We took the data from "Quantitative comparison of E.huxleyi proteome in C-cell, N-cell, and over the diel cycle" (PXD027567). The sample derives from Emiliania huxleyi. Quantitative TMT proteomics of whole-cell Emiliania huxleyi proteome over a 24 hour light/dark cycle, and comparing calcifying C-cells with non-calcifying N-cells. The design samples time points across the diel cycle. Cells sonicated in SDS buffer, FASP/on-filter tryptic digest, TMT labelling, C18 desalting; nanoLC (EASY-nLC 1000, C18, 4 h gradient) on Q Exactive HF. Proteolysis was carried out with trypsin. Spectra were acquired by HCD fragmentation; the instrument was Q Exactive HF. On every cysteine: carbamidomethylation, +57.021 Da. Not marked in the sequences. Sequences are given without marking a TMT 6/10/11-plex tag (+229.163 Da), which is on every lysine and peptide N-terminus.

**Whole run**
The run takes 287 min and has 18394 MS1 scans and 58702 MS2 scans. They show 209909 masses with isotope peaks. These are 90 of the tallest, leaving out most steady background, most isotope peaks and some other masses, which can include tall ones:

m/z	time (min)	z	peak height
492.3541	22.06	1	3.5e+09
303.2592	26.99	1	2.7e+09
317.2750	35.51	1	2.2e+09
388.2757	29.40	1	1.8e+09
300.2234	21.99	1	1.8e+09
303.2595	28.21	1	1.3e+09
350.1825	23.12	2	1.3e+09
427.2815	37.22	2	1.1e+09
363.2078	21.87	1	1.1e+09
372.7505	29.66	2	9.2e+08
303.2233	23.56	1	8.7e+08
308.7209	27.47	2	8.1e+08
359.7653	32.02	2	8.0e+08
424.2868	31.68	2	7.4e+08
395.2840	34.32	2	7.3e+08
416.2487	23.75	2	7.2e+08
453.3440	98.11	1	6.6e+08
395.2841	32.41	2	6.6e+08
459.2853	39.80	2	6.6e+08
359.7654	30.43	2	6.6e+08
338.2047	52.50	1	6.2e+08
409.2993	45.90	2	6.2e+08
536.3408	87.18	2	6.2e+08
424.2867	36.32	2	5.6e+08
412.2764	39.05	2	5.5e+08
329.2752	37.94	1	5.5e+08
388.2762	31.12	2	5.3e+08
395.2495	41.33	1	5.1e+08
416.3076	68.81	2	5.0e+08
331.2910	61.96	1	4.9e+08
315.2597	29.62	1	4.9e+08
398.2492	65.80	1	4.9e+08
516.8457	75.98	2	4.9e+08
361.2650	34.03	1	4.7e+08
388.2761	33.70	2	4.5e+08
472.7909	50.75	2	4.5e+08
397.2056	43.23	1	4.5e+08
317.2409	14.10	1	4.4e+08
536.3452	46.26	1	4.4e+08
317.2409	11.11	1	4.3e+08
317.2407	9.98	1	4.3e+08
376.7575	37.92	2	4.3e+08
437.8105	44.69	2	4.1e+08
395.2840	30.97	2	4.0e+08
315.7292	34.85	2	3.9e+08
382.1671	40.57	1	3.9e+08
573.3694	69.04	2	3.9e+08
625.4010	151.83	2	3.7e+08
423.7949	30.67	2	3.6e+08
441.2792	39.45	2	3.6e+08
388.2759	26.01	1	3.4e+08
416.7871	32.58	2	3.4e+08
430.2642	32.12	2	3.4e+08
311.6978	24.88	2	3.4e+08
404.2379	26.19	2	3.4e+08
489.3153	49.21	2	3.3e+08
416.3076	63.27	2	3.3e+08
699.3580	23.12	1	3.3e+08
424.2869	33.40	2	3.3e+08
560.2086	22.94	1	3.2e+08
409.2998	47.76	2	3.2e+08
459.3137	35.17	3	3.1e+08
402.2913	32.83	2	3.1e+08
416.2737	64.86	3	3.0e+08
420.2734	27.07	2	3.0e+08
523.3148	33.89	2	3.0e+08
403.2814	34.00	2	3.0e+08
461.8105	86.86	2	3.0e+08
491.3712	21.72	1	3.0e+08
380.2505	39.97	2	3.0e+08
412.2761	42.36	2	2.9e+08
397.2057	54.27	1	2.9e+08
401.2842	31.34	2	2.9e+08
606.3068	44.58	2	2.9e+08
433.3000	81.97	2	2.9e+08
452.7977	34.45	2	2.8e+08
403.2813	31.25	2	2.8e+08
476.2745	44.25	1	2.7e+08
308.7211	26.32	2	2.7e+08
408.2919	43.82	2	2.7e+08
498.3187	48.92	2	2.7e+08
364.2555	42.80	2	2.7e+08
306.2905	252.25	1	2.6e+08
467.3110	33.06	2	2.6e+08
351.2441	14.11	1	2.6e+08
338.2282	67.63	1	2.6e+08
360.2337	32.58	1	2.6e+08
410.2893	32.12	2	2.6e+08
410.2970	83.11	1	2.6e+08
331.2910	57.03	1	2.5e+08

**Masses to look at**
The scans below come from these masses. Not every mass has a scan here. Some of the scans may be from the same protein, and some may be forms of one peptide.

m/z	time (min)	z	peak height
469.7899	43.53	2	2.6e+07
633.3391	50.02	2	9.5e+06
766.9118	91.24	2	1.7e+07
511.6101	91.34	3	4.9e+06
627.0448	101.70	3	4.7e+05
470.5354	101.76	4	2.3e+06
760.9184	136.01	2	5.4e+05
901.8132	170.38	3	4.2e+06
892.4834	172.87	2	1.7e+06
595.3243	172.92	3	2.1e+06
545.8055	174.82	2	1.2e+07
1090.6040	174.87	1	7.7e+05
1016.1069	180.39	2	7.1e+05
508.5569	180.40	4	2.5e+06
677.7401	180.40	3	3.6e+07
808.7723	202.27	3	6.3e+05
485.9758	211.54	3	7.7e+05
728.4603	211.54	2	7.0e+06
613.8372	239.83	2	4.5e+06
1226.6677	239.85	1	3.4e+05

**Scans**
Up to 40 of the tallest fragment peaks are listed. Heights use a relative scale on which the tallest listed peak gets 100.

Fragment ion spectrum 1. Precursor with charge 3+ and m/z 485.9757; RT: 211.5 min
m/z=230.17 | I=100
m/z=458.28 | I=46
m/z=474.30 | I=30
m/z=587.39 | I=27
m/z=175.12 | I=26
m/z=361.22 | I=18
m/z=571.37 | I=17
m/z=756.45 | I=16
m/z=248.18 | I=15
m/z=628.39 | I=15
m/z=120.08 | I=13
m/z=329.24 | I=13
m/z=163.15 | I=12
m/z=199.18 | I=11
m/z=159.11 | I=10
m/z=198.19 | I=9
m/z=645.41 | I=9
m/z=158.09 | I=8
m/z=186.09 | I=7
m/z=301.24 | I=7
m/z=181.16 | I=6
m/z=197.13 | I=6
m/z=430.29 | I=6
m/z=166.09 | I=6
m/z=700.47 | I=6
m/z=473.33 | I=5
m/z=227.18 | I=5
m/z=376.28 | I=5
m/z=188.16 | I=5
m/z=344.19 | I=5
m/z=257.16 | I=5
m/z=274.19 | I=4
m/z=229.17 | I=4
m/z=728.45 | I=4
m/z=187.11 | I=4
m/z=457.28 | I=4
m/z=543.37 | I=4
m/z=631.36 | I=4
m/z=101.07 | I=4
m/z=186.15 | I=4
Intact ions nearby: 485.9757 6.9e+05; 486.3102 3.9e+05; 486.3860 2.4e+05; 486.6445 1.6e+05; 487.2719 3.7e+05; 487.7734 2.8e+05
Potential peptides:
* VEIGQILLSVR (very strong, 99%)
From: Uncharacterized protein (EHUX00137_LOCUS34683, A0A6V2USM4)
Fragment ions: 175.12 [y1], 274.19 [y2], 361.22 [y3], 474.30 [y4], 587.39 [y5], 700.47 [y6], 329.24 [b1], 458.28 [b2], 571.37 [b3], 628.39 [b4], 756.45 [b5], 158.09 [y1-NH3], 257.16 [y2-NH3], 344.19 [y3-NH3], 457.28 [y4-NH3], 301.24 [a1], 430.29 [a2], 543.37 [a3], 728.45 [a5], 159.11 [internal SV-CO], 186.09 [internal GQ], 187.11 [internal SV], 199.18 [internal IL-CO], 227.18 [internal IL], 101.07 [imm Q], 230.17 [whole tag]

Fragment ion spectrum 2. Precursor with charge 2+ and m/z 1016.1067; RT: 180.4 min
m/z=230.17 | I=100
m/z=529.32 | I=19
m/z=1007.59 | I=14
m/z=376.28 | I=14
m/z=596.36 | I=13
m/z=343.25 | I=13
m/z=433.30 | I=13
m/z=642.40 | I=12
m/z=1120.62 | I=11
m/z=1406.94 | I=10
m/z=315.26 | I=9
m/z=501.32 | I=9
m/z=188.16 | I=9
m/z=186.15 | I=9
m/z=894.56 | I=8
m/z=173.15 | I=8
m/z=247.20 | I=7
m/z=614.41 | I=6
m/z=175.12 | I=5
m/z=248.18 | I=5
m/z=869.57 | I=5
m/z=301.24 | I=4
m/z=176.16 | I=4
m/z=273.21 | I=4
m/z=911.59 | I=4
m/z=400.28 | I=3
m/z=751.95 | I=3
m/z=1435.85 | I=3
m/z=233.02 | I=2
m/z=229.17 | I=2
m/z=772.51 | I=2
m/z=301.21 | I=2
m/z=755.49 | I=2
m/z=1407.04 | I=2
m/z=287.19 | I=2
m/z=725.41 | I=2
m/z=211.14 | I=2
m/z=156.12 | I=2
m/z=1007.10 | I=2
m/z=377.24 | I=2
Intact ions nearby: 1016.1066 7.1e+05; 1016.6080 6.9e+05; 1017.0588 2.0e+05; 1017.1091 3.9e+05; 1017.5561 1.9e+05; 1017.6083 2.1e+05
Potential peptides:
* LGEILRPLNAEYGK (very strong, 99%)
From: Photosystem II reaction center protein H (psbH, Q4G3C2)
Fragment ions: 376.28 [y1], 433.30 [y2], 596.36 [y3], 725.41 [y4], 1120.62 [y8], 751.95 [y11++], 343.25 [b1], 400.28 [b2], 529.32 [b3], 642.40 [b4], 755.49 [b5], 911.59 [b6], 1435.85 [b11], 894.56 [b6-NH3], 315.26 [a1], 501.32 [a3], 614.41 [a4], 1007.10 [prec-H2O++], 1007.59 [prec-NH3++], 211.14 [internal PL], 230.17 [whole tag]

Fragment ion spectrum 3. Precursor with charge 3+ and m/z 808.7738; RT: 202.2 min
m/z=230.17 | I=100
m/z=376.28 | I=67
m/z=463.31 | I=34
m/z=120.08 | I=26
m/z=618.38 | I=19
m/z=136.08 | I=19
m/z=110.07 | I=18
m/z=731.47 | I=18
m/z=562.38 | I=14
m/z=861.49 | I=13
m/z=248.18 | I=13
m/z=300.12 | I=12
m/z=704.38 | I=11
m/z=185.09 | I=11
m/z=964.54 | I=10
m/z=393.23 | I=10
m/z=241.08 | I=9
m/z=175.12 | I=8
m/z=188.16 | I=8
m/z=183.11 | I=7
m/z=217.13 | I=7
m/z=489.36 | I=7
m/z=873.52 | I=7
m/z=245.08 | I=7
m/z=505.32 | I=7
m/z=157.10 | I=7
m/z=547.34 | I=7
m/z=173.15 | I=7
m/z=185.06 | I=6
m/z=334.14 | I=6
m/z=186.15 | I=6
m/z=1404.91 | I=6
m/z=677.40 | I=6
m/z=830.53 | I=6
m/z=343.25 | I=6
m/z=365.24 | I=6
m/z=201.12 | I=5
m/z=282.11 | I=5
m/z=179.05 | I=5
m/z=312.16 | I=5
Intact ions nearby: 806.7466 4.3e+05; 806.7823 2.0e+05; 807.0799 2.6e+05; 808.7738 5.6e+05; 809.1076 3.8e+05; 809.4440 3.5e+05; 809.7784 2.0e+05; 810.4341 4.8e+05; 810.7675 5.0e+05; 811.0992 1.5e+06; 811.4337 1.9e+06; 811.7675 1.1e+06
Potential peptides:
* YPVDIFPFAAHM(ox)VSVEK (moderate, 70%)
From: Uncharacterized protein (EHUX00137_LOCUS34683, A0A6V2USM4), if the peptide is right
Fragment ions: 376.28 [y1], 505.32 [y2], 393.23 [b1], 704.38 [b4], 964.54 [b6], 873.52 [y6-CH4SO], 365.24 [a1], 312.16 [internal PVD], 110.07 [imm H], 120.08 [imm F], 136.08 [imm Y], 230.17 [whole tag]

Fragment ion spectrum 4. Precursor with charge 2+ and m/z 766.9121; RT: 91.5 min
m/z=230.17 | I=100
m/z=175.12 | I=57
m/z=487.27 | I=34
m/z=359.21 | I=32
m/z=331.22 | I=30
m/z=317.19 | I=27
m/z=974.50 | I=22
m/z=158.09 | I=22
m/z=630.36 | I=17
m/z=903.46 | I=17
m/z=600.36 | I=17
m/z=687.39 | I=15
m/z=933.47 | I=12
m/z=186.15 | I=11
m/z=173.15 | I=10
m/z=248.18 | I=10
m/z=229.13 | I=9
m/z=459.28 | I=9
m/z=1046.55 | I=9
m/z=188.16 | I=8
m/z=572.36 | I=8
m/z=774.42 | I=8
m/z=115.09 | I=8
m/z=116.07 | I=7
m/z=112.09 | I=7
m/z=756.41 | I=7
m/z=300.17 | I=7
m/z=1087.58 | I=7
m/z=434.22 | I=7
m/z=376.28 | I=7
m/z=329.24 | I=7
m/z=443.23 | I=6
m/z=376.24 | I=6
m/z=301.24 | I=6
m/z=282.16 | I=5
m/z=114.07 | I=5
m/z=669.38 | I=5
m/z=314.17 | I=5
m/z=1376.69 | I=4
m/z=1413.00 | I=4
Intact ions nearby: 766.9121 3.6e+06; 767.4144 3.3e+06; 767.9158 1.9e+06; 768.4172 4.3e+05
Potential peptides:
* EQLSSEALEAAR (very strong, 99%)
From: Uncharacterized protein (EHUX00137_LOCUS34683, A0A6V2USM4)
Fragment ions: 175.12 [y1], 317.19 [y3], 630.36 [y6], 933.47 [y9], 1046.55 [y10], 359.21 [b1], 487.27 [b2], 600.36 [b3], 687.39 [b4], 774.42 [b5], 903.46 [b6], 974.50 [b7], 1087.58 [b8], 158.09 [y1-NH3], 229.13 [y2-NH3], 300.17 [y3-NH3], 669.38 [b4-H2O], 756.41 [b5-H2O], 331.22 [a1], 459.28 [a2], 572.36 [a3], 314.17 [internal EAL], 112.09 [imm R-NH3], 230.17 [whole tag]

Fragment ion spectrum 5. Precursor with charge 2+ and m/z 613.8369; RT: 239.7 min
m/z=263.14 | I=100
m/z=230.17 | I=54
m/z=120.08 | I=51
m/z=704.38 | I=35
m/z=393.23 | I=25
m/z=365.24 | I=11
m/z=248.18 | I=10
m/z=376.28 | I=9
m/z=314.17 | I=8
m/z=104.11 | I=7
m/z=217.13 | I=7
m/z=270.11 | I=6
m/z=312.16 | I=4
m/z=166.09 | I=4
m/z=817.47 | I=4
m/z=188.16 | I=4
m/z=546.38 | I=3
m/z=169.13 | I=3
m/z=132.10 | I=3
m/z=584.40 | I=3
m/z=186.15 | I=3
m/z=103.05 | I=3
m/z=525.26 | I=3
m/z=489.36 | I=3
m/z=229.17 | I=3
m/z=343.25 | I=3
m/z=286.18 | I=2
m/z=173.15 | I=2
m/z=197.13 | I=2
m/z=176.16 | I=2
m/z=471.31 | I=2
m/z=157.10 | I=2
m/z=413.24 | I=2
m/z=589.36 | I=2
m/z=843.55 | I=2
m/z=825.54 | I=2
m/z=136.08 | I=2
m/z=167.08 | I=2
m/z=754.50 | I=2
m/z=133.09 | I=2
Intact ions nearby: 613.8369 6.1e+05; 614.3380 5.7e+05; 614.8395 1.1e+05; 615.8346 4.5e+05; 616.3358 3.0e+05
Potential peptides:
* YPVDIFPF (very strong, 99%)
From: Uncharacterized protein (EHUX00137_LOCUS34683, A0A6V2USM4)
Fragment ions: 166.09 [y1], 263.14 [y2], 393.23 [b1], 589.36 [b3], 704.38 [b4], 817.47 [b5], 365.24 [a1], 169.13 [internal PV-CO], 197.13 [internal PV], 312.16 [internal PVD], 120.08 [imm F], 136.08 [imm Y], 230.17 [whole tag]

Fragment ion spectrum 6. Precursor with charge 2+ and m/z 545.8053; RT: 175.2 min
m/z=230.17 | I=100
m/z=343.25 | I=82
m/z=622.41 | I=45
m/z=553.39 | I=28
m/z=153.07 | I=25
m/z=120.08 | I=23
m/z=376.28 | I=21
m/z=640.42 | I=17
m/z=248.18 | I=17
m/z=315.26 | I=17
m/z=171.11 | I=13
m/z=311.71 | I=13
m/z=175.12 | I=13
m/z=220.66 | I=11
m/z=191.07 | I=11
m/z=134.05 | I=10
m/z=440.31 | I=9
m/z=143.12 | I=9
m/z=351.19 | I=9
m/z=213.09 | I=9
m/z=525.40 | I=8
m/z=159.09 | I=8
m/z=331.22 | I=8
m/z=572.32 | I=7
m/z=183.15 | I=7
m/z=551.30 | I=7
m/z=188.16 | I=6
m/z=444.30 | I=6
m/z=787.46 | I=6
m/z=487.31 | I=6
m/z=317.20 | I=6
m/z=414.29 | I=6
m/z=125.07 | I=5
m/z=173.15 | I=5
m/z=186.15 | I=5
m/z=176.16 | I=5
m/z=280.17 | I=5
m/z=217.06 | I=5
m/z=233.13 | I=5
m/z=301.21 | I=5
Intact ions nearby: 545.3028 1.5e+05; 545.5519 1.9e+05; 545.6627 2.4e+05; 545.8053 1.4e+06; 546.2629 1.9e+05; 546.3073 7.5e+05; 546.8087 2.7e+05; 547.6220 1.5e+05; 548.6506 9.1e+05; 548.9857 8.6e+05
Potential peptides:
* LPLSM(ox)LGD (very strong, 99%)
From: Uncharacterized protein (EHUX00137_LOCUS34683, A0A6V2USM4)
Fragment ions: 134.05 [y1], 191.07 [y2], 343.25 [b1], 440.31 [b2], 553.39 [b3], 640.42 [b4], 787.46 [b5], 622.41 [b4-H2O], 315.26 [a1], 525.40 [a3], 230.17 [whole tag]

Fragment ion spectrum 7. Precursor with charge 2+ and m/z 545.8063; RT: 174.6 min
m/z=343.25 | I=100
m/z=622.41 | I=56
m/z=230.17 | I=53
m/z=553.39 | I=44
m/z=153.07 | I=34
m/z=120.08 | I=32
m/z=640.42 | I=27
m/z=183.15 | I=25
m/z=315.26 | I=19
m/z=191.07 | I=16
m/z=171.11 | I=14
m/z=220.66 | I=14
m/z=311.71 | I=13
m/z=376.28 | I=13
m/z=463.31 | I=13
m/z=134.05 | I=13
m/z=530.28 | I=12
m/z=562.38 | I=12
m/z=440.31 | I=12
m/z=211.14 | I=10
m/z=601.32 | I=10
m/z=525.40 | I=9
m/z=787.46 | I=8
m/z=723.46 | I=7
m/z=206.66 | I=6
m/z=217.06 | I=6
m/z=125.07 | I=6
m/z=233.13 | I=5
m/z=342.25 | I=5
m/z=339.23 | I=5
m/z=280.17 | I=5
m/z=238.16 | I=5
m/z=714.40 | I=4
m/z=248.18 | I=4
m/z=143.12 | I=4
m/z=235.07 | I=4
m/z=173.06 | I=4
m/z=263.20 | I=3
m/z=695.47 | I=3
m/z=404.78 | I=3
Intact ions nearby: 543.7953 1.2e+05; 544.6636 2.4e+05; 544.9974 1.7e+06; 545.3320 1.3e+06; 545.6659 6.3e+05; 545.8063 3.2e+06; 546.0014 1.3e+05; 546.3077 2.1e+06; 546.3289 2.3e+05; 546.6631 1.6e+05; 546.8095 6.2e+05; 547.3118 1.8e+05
Same precursor as scan 6. The peaks in common include that scan's b1, b2, b3, b4, b5, y1 and y2.
Potential peptides:
* LPLSM(ox)LGD (very strong, 99%)
From: Uncharacterized protein (EHUX00137_LOCUS34683, A0A6V2USM4)
Fragment ions: 134.05 [y1], 191.07 [y2], 343.25 [b1], 440.31 [b2], 553.39 [b3], 640.42 [b4], 787.46 [b5], 173.06 [y2-H2O], 622.41 [b4-H2O], 723.46 [b5-CH4SO], 315.26 [a1], 525.40 [a3], 143.12 [internal LG-CO], 171.11 [internal LG], 183.15 [internal PL-CO], 211.14 [internal PL], 217.06 [internal SM(ox)-H2O], 235.07 [internal SM(ox)], 230.17 [whole tag]

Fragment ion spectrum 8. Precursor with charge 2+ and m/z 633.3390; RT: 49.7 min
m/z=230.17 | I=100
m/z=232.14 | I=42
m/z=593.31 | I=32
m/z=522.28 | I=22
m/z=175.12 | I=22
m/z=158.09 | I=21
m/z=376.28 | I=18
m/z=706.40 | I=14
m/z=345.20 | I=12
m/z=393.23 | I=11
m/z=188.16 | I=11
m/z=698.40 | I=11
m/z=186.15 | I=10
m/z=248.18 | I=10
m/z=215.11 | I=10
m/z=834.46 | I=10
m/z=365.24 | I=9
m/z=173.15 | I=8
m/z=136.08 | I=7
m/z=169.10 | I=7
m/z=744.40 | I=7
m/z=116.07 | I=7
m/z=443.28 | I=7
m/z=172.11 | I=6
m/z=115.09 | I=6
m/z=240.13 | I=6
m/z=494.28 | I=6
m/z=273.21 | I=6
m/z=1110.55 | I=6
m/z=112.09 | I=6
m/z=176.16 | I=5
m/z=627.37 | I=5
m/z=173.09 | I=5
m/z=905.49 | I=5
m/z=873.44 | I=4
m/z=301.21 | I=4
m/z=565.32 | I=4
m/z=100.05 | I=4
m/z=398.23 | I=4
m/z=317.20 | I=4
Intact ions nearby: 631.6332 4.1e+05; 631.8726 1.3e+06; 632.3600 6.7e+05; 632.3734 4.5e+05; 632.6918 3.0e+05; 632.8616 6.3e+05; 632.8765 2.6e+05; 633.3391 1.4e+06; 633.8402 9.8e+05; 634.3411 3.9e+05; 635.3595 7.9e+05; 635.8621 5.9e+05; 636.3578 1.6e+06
Potential peptides:
* YEALQAEGR (very strong, 99%)
From: Uncharacterized protein (EHUX00137_LOCUS34683, A0A6V2USM4)
Fragment ions: 175.12 [y1], 232.14 [y2], 744.40 [y7], 873.44 [y8], 393.23 [b1], 522.28 [b2], 593.31 [b3], 706.40 [b4], 834.46 [b5], 905.49 [b6], 158.09 [y1-NH3], 215.11 [y2-NH3], 365.24 [a1], 494.28 [a2], 565.32 [a3], 112.09 [imm R-NH3], 136.08 [imm Y], 230.17 [whole tag]

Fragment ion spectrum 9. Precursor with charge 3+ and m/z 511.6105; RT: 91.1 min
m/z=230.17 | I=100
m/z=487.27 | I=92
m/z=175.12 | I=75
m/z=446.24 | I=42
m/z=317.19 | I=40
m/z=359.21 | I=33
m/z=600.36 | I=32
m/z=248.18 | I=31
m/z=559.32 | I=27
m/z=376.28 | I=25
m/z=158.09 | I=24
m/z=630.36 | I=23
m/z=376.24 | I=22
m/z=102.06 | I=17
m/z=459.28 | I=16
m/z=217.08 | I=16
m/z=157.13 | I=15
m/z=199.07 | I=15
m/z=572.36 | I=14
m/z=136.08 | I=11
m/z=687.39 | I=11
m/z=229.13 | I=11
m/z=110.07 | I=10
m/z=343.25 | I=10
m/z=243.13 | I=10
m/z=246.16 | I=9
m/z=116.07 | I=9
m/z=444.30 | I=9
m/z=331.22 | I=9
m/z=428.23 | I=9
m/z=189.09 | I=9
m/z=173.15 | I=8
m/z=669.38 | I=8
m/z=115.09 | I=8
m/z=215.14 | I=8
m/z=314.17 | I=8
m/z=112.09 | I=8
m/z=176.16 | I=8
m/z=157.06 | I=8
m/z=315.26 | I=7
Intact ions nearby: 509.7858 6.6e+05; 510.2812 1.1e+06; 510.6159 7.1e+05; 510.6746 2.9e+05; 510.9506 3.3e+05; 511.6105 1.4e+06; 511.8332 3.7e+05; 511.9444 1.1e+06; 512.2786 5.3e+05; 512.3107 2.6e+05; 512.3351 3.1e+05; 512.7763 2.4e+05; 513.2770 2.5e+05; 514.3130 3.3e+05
The same neutral mass as scan 4, at another charge and at about the same time. Recurring here: scan 4's b1, b2, b3, b4, y1, y3 and y6.
Potential peptides:
* EQLSSEALEAAR (very strong, 99%)
From: Uncharacterized protein (EHUX00137_LOCUS34683, A0A6V2USM4)
Fragment ions: 175.12 [y1], 246.16 [y2], 317.19 [y3], 446.24 [y4], 559.32 [y5], 630.36 [y6], 359.21 [b1], 487.27 [b2], 600.36 [b3], 687.39 [b4], 158.09 [y1-NH3], 229.13 [y2-NH3], 428.23 [y4-H2O], 669.38 [b4-H2O], 331.22 [a1], 459.28 [a2], 572.36 [a3], 189.09 [internal SE-CO], 199.07 [internal SE-H2O], 215.14 [internal LE-CO], 217.08 [internal SE], 243.13 [internal LE], 314.17 [internal EAL], 102.06 [imm E], 112.09 [imm R-NH3], 230.17 [whole tag]

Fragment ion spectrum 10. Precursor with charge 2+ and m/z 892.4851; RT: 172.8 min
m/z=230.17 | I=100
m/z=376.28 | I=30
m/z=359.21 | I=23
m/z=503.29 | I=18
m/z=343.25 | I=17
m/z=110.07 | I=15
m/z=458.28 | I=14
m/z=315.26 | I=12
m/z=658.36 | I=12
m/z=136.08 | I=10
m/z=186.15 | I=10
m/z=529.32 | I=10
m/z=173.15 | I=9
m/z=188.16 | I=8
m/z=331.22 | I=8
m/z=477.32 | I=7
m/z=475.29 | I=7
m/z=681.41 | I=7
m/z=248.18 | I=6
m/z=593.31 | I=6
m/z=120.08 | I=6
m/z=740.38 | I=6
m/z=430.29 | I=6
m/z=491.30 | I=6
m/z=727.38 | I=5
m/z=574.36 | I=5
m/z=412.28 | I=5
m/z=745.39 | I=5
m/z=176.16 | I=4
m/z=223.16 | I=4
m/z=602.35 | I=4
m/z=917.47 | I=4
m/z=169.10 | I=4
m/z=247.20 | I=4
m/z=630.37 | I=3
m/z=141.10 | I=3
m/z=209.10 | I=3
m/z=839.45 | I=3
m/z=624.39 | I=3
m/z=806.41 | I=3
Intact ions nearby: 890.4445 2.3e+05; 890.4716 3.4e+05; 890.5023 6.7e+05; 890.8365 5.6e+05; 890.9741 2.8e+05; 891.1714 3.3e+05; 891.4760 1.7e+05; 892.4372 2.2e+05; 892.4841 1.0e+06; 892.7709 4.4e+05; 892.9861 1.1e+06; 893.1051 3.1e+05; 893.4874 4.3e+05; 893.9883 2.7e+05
Potential peptides:
* LCVSNNWGFTK (very strong, 99%)
From: Uncharacterized protein (EHUX00137_LOCUS34683, A0A6V2USM4)
Fragment ions: 376.28 [y1], 477.32 [y2], 624.39 [y3], 681.41 [y4], 343.25 [b1], 503.29 [b2], 602.35 [b3], 917.47 [b6], 315.26 [a1], 475.29 [a2], 574.36 [a3], 120.08 [imm F], 230.17 [whole tag]
Likely also present: FSEFVGSSDEAYAHIEADDK, 3+, precursor 892.44. Ions: 491.30 [y2], 593.31 [b3], 740.38 [b4], 806.41 [y5], 839.45 [b5]

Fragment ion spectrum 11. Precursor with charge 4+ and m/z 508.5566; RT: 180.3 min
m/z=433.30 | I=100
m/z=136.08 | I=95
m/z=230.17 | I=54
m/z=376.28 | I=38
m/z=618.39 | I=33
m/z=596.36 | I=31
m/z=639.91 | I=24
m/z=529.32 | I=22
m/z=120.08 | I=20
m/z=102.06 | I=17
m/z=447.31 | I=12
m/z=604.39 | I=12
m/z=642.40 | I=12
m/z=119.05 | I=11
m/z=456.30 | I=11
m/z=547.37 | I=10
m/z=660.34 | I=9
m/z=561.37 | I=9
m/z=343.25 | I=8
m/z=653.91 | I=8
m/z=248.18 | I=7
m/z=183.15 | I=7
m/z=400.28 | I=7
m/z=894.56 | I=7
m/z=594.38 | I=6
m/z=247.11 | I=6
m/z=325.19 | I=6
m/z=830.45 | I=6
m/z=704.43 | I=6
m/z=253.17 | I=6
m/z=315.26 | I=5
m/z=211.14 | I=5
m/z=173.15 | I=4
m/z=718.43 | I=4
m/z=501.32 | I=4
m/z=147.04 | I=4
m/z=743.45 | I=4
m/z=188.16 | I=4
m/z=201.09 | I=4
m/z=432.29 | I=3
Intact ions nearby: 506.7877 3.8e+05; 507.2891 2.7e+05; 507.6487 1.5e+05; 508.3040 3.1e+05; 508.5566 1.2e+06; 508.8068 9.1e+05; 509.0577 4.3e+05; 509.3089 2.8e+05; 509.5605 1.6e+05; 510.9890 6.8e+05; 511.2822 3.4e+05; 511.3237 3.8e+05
The same neutral mass as scan 2, at another charge and at about the same time. Shared peaks include that scan's b1, b2, b3, b4, y1, y2 and y3.
Potential peptides:
* LGEILRPLNAEYGK (very strong, 99%)
From: Photosystem II reaction center protein H (psbH, Q4G3C2)
Fragment ions: 376.28 [y1], 433.30 [y2], 596.36 [y3], 343.25 [b1], 400.28 [b2], 529.32 [b3], 642.40 [b4], 456.30 [b6++], 561.37 [b8++], 618.39 [b9++], 653.91 [b10++], 718.43 [b11++], 894.56 [b6-NH3], 315.26 [a1], 501.32 [a3], 183.15 [internal PL-CO], 201.09 [internal AE], 211.14 [internal PL], 325.19 [internal PLN], 102.06 [imm E], 136.08 [imm Y], 230.17 [whole tag]

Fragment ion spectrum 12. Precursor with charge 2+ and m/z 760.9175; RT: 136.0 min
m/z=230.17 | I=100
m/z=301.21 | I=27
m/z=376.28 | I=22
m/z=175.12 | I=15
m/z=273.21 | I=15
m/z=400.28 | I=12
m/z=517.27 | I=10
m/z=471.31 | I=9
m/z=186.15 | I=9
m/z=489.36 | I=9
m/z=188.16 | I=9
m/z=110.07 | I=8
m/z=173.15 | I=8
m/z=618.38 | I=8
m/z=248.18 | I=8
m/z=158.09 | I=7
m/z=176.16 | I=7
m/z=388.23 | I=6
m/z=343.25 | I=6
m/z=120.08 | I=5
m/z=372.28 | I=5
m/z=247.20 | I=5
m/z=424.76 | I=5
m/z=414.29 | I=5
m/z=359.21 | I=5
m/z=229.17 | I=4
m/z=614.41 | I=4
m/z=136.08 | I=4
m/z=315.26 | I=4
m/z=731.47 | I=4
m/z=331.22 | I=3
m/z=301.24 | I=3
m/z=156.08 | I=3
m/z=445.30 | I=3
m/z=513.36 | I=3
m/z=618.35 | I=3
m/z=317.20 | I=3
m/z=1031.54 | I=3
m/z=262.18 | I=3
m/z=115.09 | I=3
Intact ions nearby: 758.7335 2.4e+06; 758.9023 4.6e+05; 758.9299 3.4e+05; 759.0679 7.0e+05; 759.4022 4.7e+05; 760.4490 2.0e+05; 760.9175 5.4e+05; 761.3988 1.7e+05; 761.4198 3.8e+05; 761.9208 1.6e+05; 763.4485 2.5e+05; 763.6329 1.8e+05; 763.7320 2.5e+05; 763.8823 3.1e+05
Potential peptides:
* AVAFLSADEAAAR (very strong, 99%)
From: Tyrosine specific protein phosphatases domain-containing protein (EHUX00137_LOCUS9633, R1DE78)
Fragment ions: 175.12 [y1], 388.23 [y4], 517.27 [y5], 301.21 [b1], 400.28 [b2], 471.31 [b3], 618.38 [b4], 731.47 [b5], 158.09 [y1-NH3], 273.21 [a1], 372.28 [a2], 120.08 [imm F], 230.17 [whole tag]

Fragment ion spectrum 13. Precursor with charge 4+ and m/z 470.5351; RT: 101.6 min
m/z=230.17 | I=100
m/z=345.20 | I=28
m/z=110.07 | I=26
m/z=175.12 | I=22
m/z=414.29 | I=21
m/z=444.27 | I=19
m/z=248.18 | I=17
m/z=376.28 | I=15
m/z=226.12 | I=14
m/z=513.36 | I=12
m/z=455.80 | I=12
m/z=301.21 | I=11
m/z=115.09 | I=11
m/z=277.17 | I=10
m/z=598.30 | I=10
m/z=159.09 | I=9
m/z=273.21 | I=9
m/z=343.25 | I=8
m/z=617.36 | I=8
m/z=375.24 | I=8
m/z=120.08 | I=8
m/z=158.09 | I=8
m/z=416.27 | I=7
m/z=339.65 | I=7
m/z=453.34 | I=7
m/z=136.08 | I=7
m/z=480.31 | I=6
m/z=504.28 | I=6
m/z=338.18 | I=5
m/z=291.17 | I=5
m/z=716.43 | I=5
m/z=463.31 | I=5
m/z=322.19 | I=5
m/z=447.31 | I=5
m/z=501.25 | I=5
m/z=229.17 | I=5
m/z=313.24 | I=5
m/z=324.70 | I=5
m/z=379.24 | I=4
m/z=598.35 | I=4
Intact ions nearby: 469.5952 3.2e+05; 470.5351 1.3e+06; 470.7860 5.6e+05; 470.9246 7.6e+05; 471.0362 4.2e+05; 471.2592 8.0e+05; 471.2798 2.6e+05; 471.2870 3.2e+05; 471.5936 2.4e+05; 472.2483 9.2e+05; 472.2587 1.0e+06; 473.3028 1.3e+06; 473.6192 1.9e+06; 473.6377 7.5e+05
Potential peptides:
* DVHKPQVLESLR (very strong, 99%)
From: Uncharacterized protein (EHUX00137_LOCUS34683, A0A6V2USM4)
Fragment ions: 175.12 [y1], 375.24 [y3], 504.28 [y4], 617.36 [y5], 716.43 [y6], 345.20 [b1], 444.27 [b2], 291.17 [b3++], 158.09 [y1-NH3], 416.27 [a2], 110.07 [imm H], 230.17 [whole tag]

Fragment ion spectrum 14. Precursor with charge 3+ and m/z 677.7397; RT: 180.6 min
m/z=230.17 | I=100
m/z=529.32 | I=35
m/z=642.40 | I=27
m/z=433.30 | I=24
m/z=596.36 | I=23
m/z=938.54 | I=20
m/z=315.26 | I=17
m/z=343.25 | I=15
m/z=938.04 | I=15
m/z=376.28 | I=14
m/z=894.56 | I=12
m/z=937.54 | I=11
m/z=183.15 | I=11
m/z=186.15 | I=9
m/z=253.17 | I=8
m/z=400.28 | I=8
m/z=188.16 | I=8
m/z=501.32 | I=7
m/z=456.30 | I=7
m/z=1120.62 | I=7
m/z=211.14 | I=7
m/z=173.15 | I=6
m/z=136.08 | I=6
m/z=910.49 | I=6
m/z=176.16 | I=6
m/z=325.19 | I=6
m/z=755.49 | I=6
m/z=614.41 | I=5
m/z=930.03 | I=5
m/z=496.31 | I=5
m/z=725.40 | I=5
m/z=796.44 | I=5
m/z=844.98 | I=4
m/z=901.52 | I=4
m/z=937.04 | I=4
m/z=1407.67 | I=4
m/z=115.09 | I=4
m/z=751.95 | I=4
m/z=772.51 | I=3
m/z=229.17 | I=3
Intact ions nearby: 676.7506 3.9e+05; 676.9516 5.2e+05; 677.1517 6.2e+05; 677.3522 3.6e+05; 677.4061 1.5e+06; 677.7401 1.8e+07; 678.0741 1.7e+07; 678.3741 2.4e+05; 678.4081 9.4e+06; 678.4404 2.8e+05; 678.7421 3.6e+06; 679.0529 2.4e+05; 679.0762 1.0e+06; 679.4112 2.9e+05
Same neutral mass as scan 11, at another charge and at about the same time. The peaks in common include that scan's b1, b2, b3, b4, b6++, y1, y2 and y3.
Potential peptides:
* LGEILRPLNAEYGK (very strong, 99%)
From: Photosystem II reaction center protein H (psbH, Q4G3C2)
Fragment ions: 376.28 [y1], 433.30 [y2], 596.36 [y3], 725.40 [y4], 796.44 [y5], 910.49 [y6], 1120.62 [y8], 751.95 [y11++], 844.98 [y13++], 343.25 [b1], 400.28 [b2], 529.32 [b3], 642.40 [b4], 755.49 [b5], 456.30 [b6++], 894.56 [b6-NH3], 496.31 [b7-NH3++], 315.26 [a1], 501.32 [a3], 614.41 [a4], 183.15 [internal PL-CO], 211.14 [internal PL], 325.19 [internal PLN], 136.08 [imm Y], 230.17 [whole tag]

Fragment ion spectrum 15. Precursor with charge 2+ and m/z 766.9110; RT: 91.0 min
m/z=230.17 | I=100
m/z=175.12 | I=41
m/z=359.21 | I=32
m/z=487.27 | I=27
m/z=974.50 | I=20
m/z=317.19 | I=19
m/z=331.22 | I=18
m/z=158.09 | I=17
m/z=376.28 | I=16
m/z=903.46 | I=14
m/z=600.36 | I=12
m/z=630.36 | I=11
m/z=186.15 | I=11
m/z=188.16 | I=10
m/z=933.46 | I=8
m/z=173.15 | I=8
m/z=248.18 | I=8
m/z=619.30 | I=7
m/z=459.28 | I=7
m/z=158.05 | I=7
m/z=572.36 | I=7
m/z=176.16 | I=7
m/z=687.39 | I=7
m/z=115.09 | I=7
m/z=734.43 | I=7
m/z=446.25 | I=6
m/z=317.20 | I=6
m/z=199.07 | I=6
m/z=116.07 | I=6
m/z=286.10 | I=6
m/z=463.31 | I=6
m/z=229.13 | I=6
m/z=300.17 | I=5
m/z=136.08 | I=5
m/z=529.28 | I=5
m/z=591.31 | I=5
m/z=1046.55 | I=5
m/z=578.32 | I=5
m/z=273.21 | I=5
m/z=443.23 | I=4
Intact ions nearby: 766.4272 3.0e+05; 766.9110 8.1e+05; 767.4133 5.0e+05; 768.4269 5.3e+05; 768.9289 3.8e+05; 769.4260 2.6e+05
The same precursor as scan 4. The peaks in common include that scan's b4, b6, b7, y1, y3, y6, y9 and y10.
Potential peptides:
* EQLSSEALEAAR (very strong, 99%)
From: Uncharacterized protein (EHUX00137_LOCUS34683, A0A6V2USM4)
Fragment ions: 175.12 [y1], 317.19 [y3], 630.36 [y6], 933.46 [y9], 1046.55 [y10], 359.21 [b1], 487.27 [b2], 600.36 [b3], 687.39 [b4], 903.46 [b6], 974.50 [b7], 158.09 [y1-NH3], 229.13 [y2-NH3], 300.17 [y3-NH3], 331.22 [a1], 459.28 [a2], 572.36 [a3], 230.17 [whole tag]

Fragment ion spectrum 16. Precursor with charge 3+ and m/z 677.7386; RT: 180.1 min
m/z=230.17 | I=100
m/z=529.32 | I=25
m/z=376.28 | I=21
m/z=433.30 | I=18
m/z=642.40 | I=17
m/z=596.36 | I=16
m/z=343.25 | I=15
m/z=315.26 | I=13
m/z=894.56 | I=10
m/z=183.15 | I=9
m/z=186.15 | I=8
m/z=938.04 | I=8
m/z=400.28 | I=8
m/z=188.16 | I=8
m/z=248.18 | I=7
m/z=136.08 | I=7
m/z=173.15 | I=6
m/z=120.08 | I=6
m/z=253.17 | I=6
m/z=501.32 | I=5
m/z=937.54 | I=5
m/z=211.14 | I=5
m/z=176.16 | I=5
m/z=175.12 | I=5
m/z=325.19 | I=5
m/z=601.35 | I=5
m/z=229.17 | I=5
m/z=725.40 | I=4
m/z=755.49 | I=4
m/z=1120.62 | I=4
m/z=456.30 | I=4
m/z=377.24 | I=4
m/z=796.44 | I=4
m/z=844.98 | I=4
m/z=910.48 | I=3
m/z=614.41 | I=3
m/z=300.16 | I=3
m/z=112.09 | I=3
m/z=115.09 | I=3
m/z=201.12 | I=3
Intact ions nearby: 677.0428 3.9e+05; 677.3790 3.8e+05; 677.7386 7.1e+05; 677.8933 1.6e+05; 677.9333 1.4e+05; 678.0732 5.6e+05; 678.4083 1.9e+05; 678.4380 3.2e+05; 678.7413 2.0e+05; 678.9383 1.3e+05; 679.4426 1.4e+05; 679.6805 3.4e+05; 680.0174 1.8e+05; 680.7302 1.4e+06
Same precursor as scan 14. Shared peaks include scan 14's y1, y2, y3, y4, y5, y6, y8 and y13++.
Potential peptides:
* LGEILRPLNAEYGK (very strong, 99%)
From: Photosystem II reaction center protein H (psbH, Q4G3C2)
Fragment ions: 376.28 [y1], 433.30 [y2], 596.36 [y3], 725.40 [y4], 796.44 [y5], 910.48 [y6], 1120.62 [y8], 844.98 [y13++], 343.25 [b1], 400.28 [b2], 529.32 [b3], 642.40 [b4], 755.49 [b5], 456.30 [b6++], 894.56 [b6-NH3], 315.26 [a1], 501.32 [a3], 614.41 [a4], 183.15 [internal PL-CO], 211.14 [internal PL], 300.16 [internal GEI], 325.19 [internal PLN], 112.09 [imm R-NH3], 136.08 [imm Y], 230.17 [whole tag]

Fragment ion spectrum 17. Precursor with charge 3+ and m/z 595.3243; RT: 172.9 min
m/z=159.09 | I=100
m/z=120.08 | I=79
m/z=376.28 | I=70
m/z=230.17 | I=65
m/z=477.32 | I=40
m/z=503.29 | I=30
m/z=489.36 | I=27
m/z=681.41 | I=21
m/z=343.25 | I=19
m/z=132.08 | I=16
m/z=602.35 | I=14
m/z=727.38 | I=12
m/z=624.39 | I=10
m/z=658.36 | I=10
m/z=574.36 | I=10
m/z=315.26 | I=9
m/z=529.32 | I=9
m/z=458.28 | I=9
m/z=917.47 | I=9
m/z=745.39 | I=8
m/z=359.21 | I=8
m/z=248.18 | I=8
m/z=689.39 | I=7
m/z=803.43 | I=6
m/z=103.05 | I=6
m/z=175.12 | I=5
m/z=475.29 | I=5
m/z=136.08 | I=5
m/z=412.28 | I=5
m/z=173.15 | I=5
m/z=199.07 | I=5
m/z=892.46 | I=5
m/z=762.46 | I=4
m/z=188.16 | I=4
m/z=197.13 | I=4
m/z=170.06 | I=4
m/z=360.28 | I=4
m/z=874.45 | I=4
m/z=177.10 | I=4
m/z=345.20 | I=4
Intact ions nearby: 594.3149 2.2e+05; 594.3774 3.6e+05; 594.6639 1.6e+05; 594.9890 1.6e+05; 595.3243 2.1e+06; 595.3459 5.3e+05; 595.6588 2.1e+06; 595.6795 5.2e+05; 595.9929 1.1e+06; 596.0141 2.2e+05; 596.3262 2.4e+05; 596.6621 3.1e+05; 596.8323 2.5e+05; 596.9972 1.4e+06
The same neutral mass as scan 10, in a different charge state and at about the same time. Recurring here: scan 10's b1, b2, b3, b6, y1, y2, y3 and y4.
Potential peptides:
* LCVSNNWGFTK (very strong, 99%)
From: Uncharacterized protein (EHUX00137_LOCUS34683, A0A6V2USM4)
Fragment ions: 376.28 [y1], 477.32 [y2], 624.39 [y3], 681.41 [y4], 343.25 [b1], 503.29 [b2], 602.35 [b3], 689.39 [b4], 803.43 [b5], 917.47 [b6], 315.26 [a1], 475.29 [a2], 574.36 [a3], 120.08 [imm F], 159.09 [imm W], 230.17 [whole tag]

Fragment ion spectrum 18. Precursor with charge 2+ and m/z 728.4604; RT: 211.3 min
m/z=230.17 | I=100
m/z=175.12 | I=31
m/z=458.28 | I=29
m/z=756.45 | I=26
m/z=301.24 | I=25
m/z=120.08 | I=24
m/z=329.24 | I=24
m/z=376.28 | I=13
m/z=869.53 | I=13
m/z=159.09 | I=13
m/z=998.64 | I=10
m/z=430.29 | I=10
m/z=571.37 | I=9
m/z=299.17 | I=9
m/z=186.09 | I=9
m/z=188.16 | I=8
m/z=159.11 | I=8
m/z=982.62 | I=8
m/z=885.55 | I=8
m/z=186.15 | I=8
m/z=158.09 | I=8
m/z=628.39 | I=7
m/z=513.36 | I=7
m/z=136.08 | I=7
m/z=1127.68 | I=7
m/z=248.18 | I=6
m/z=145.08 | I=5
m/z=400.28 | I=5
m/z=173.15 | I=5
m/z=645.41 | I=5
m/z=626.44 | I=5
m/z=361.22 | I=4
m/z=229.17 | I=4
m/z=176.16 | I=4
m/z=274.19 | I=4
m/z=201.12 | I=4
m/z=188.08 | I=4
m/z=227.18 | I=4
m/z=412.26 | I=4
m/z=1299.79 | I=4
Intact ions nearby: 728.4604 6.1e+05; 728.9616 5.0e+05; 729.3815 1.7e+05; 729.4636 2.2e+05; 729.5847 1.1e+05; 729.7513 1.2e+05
The same neutral mass as scan 1, in a different charge state and at about the same time. Recurring here: scan 1's b1, b2, b3, b4, b5, y1, y2 and y3.
Potential peptides:
* VEIGQILLSVR (very strong, 99%)
From: Uncharacterized protein (EHUX00137_LOCUS34683, A0A6V2USM4)
Fragment ions: 175.12 [y1], 274.19 [y2], 361.22 [y3], 885.55 [y8], 998.64 [y9], 1127.68 [y10], 329.24 [b1], 458.28 [b2], 571.37 [b3], 628.39 [b4], 756.45 [b5], 869.53 [b6], 982.62 [b7], 158.09 [y1-NH3], 301.24 [a1], 430.29 [a2], 186.09 [internal GQ], 201.12 [internal LS], 227.18 [internal IL], 299.17 [internal IGQ], 412.26 [internal IGQI], 230.17 [whole tag]

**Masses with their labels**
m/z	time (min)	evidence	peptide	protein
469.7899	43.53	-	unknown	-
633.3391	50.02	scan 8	YEALQAEGR	Uncharacterized protein (A0A6V2USM4)
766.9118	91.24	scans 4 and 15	EQLSSEALEAAR	Uncharacterized protein (A0A6V2USM4)
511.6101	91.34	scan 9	EQLSSEALEAAR	Uncharacterized protein (A0A6V2USM4)
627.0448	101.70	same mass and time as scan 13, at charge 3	DVHKPQVLESLR	Uncharacterized protein (A0A6V2USM4)
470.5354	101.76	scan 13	DVHKPQVLESLR	Uncharacterized protein (A0A6V2USM4)
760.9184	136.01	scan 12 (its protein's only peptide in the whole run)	AVAFLSADEAAAR	Tyrosine specific protein phosphatases domain-containing protein (R1DE78) (rests on one peptide)
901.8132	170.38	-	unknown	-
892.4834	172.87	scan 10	LCVSNNWGFTK	Uncharacterized protein (A0A6V2USM4)
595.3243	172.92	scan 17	LCVSNNWGFTK	Uncharacterized protein (A0A6V2USM4)
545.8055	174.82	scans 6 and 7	LPLSM(ox)LGD	Uncharacterized protein (A0A6V2USM4)
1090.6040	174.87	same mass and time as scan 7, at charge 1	LPLSM(ox)LGD	Uncharacterized protein (A0A6V2USM4)
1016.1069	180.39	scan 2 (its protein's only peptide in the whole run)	LGEILRPLNAEYGK	psbH (rests on one peptide)
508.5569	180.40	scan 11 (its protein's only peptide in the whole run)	LGEILRPLNAEYGK	psbH (rests on one peptide)
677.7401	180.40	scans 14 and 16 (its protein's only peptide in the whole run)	LGEILRPLNAEYGK	psbH (rests on one peptide)
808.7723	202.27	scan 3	YPVDIFPFAAHM(ox)VSVEK (uncertain)	Uncharacterized protein (A0A6V2USM4), if the peptide is right
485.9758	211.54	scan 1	VEIGQILLSVR	Uncharacterized protein (A0A6V2USM4)
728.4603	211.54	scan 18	VEIGQILLSVR	Uncharacterized protein (A0A6V2USM4)
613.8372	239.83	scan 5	YPVDIFPF	Uncharacterized protein (A0A6V2USM4)
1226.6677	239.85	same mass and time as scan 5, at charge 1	YPVDIFPF	Uncharacterized protein (A0A6V2USM4)

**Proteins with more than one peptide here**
- Scans 1, 4, 5, 6, 7, 8, 9, 10, 13, 15, 17 and 18: 7 peptides of Uncharacterized protein (EHUX00137_LOCUS34683, A0A6V2USM4). These scans cover residues 90-97, 107-118, 178-188, 191-202, 214-224, 230-238 and 263-270 of its 270 residues. Scan 3 may belong here too.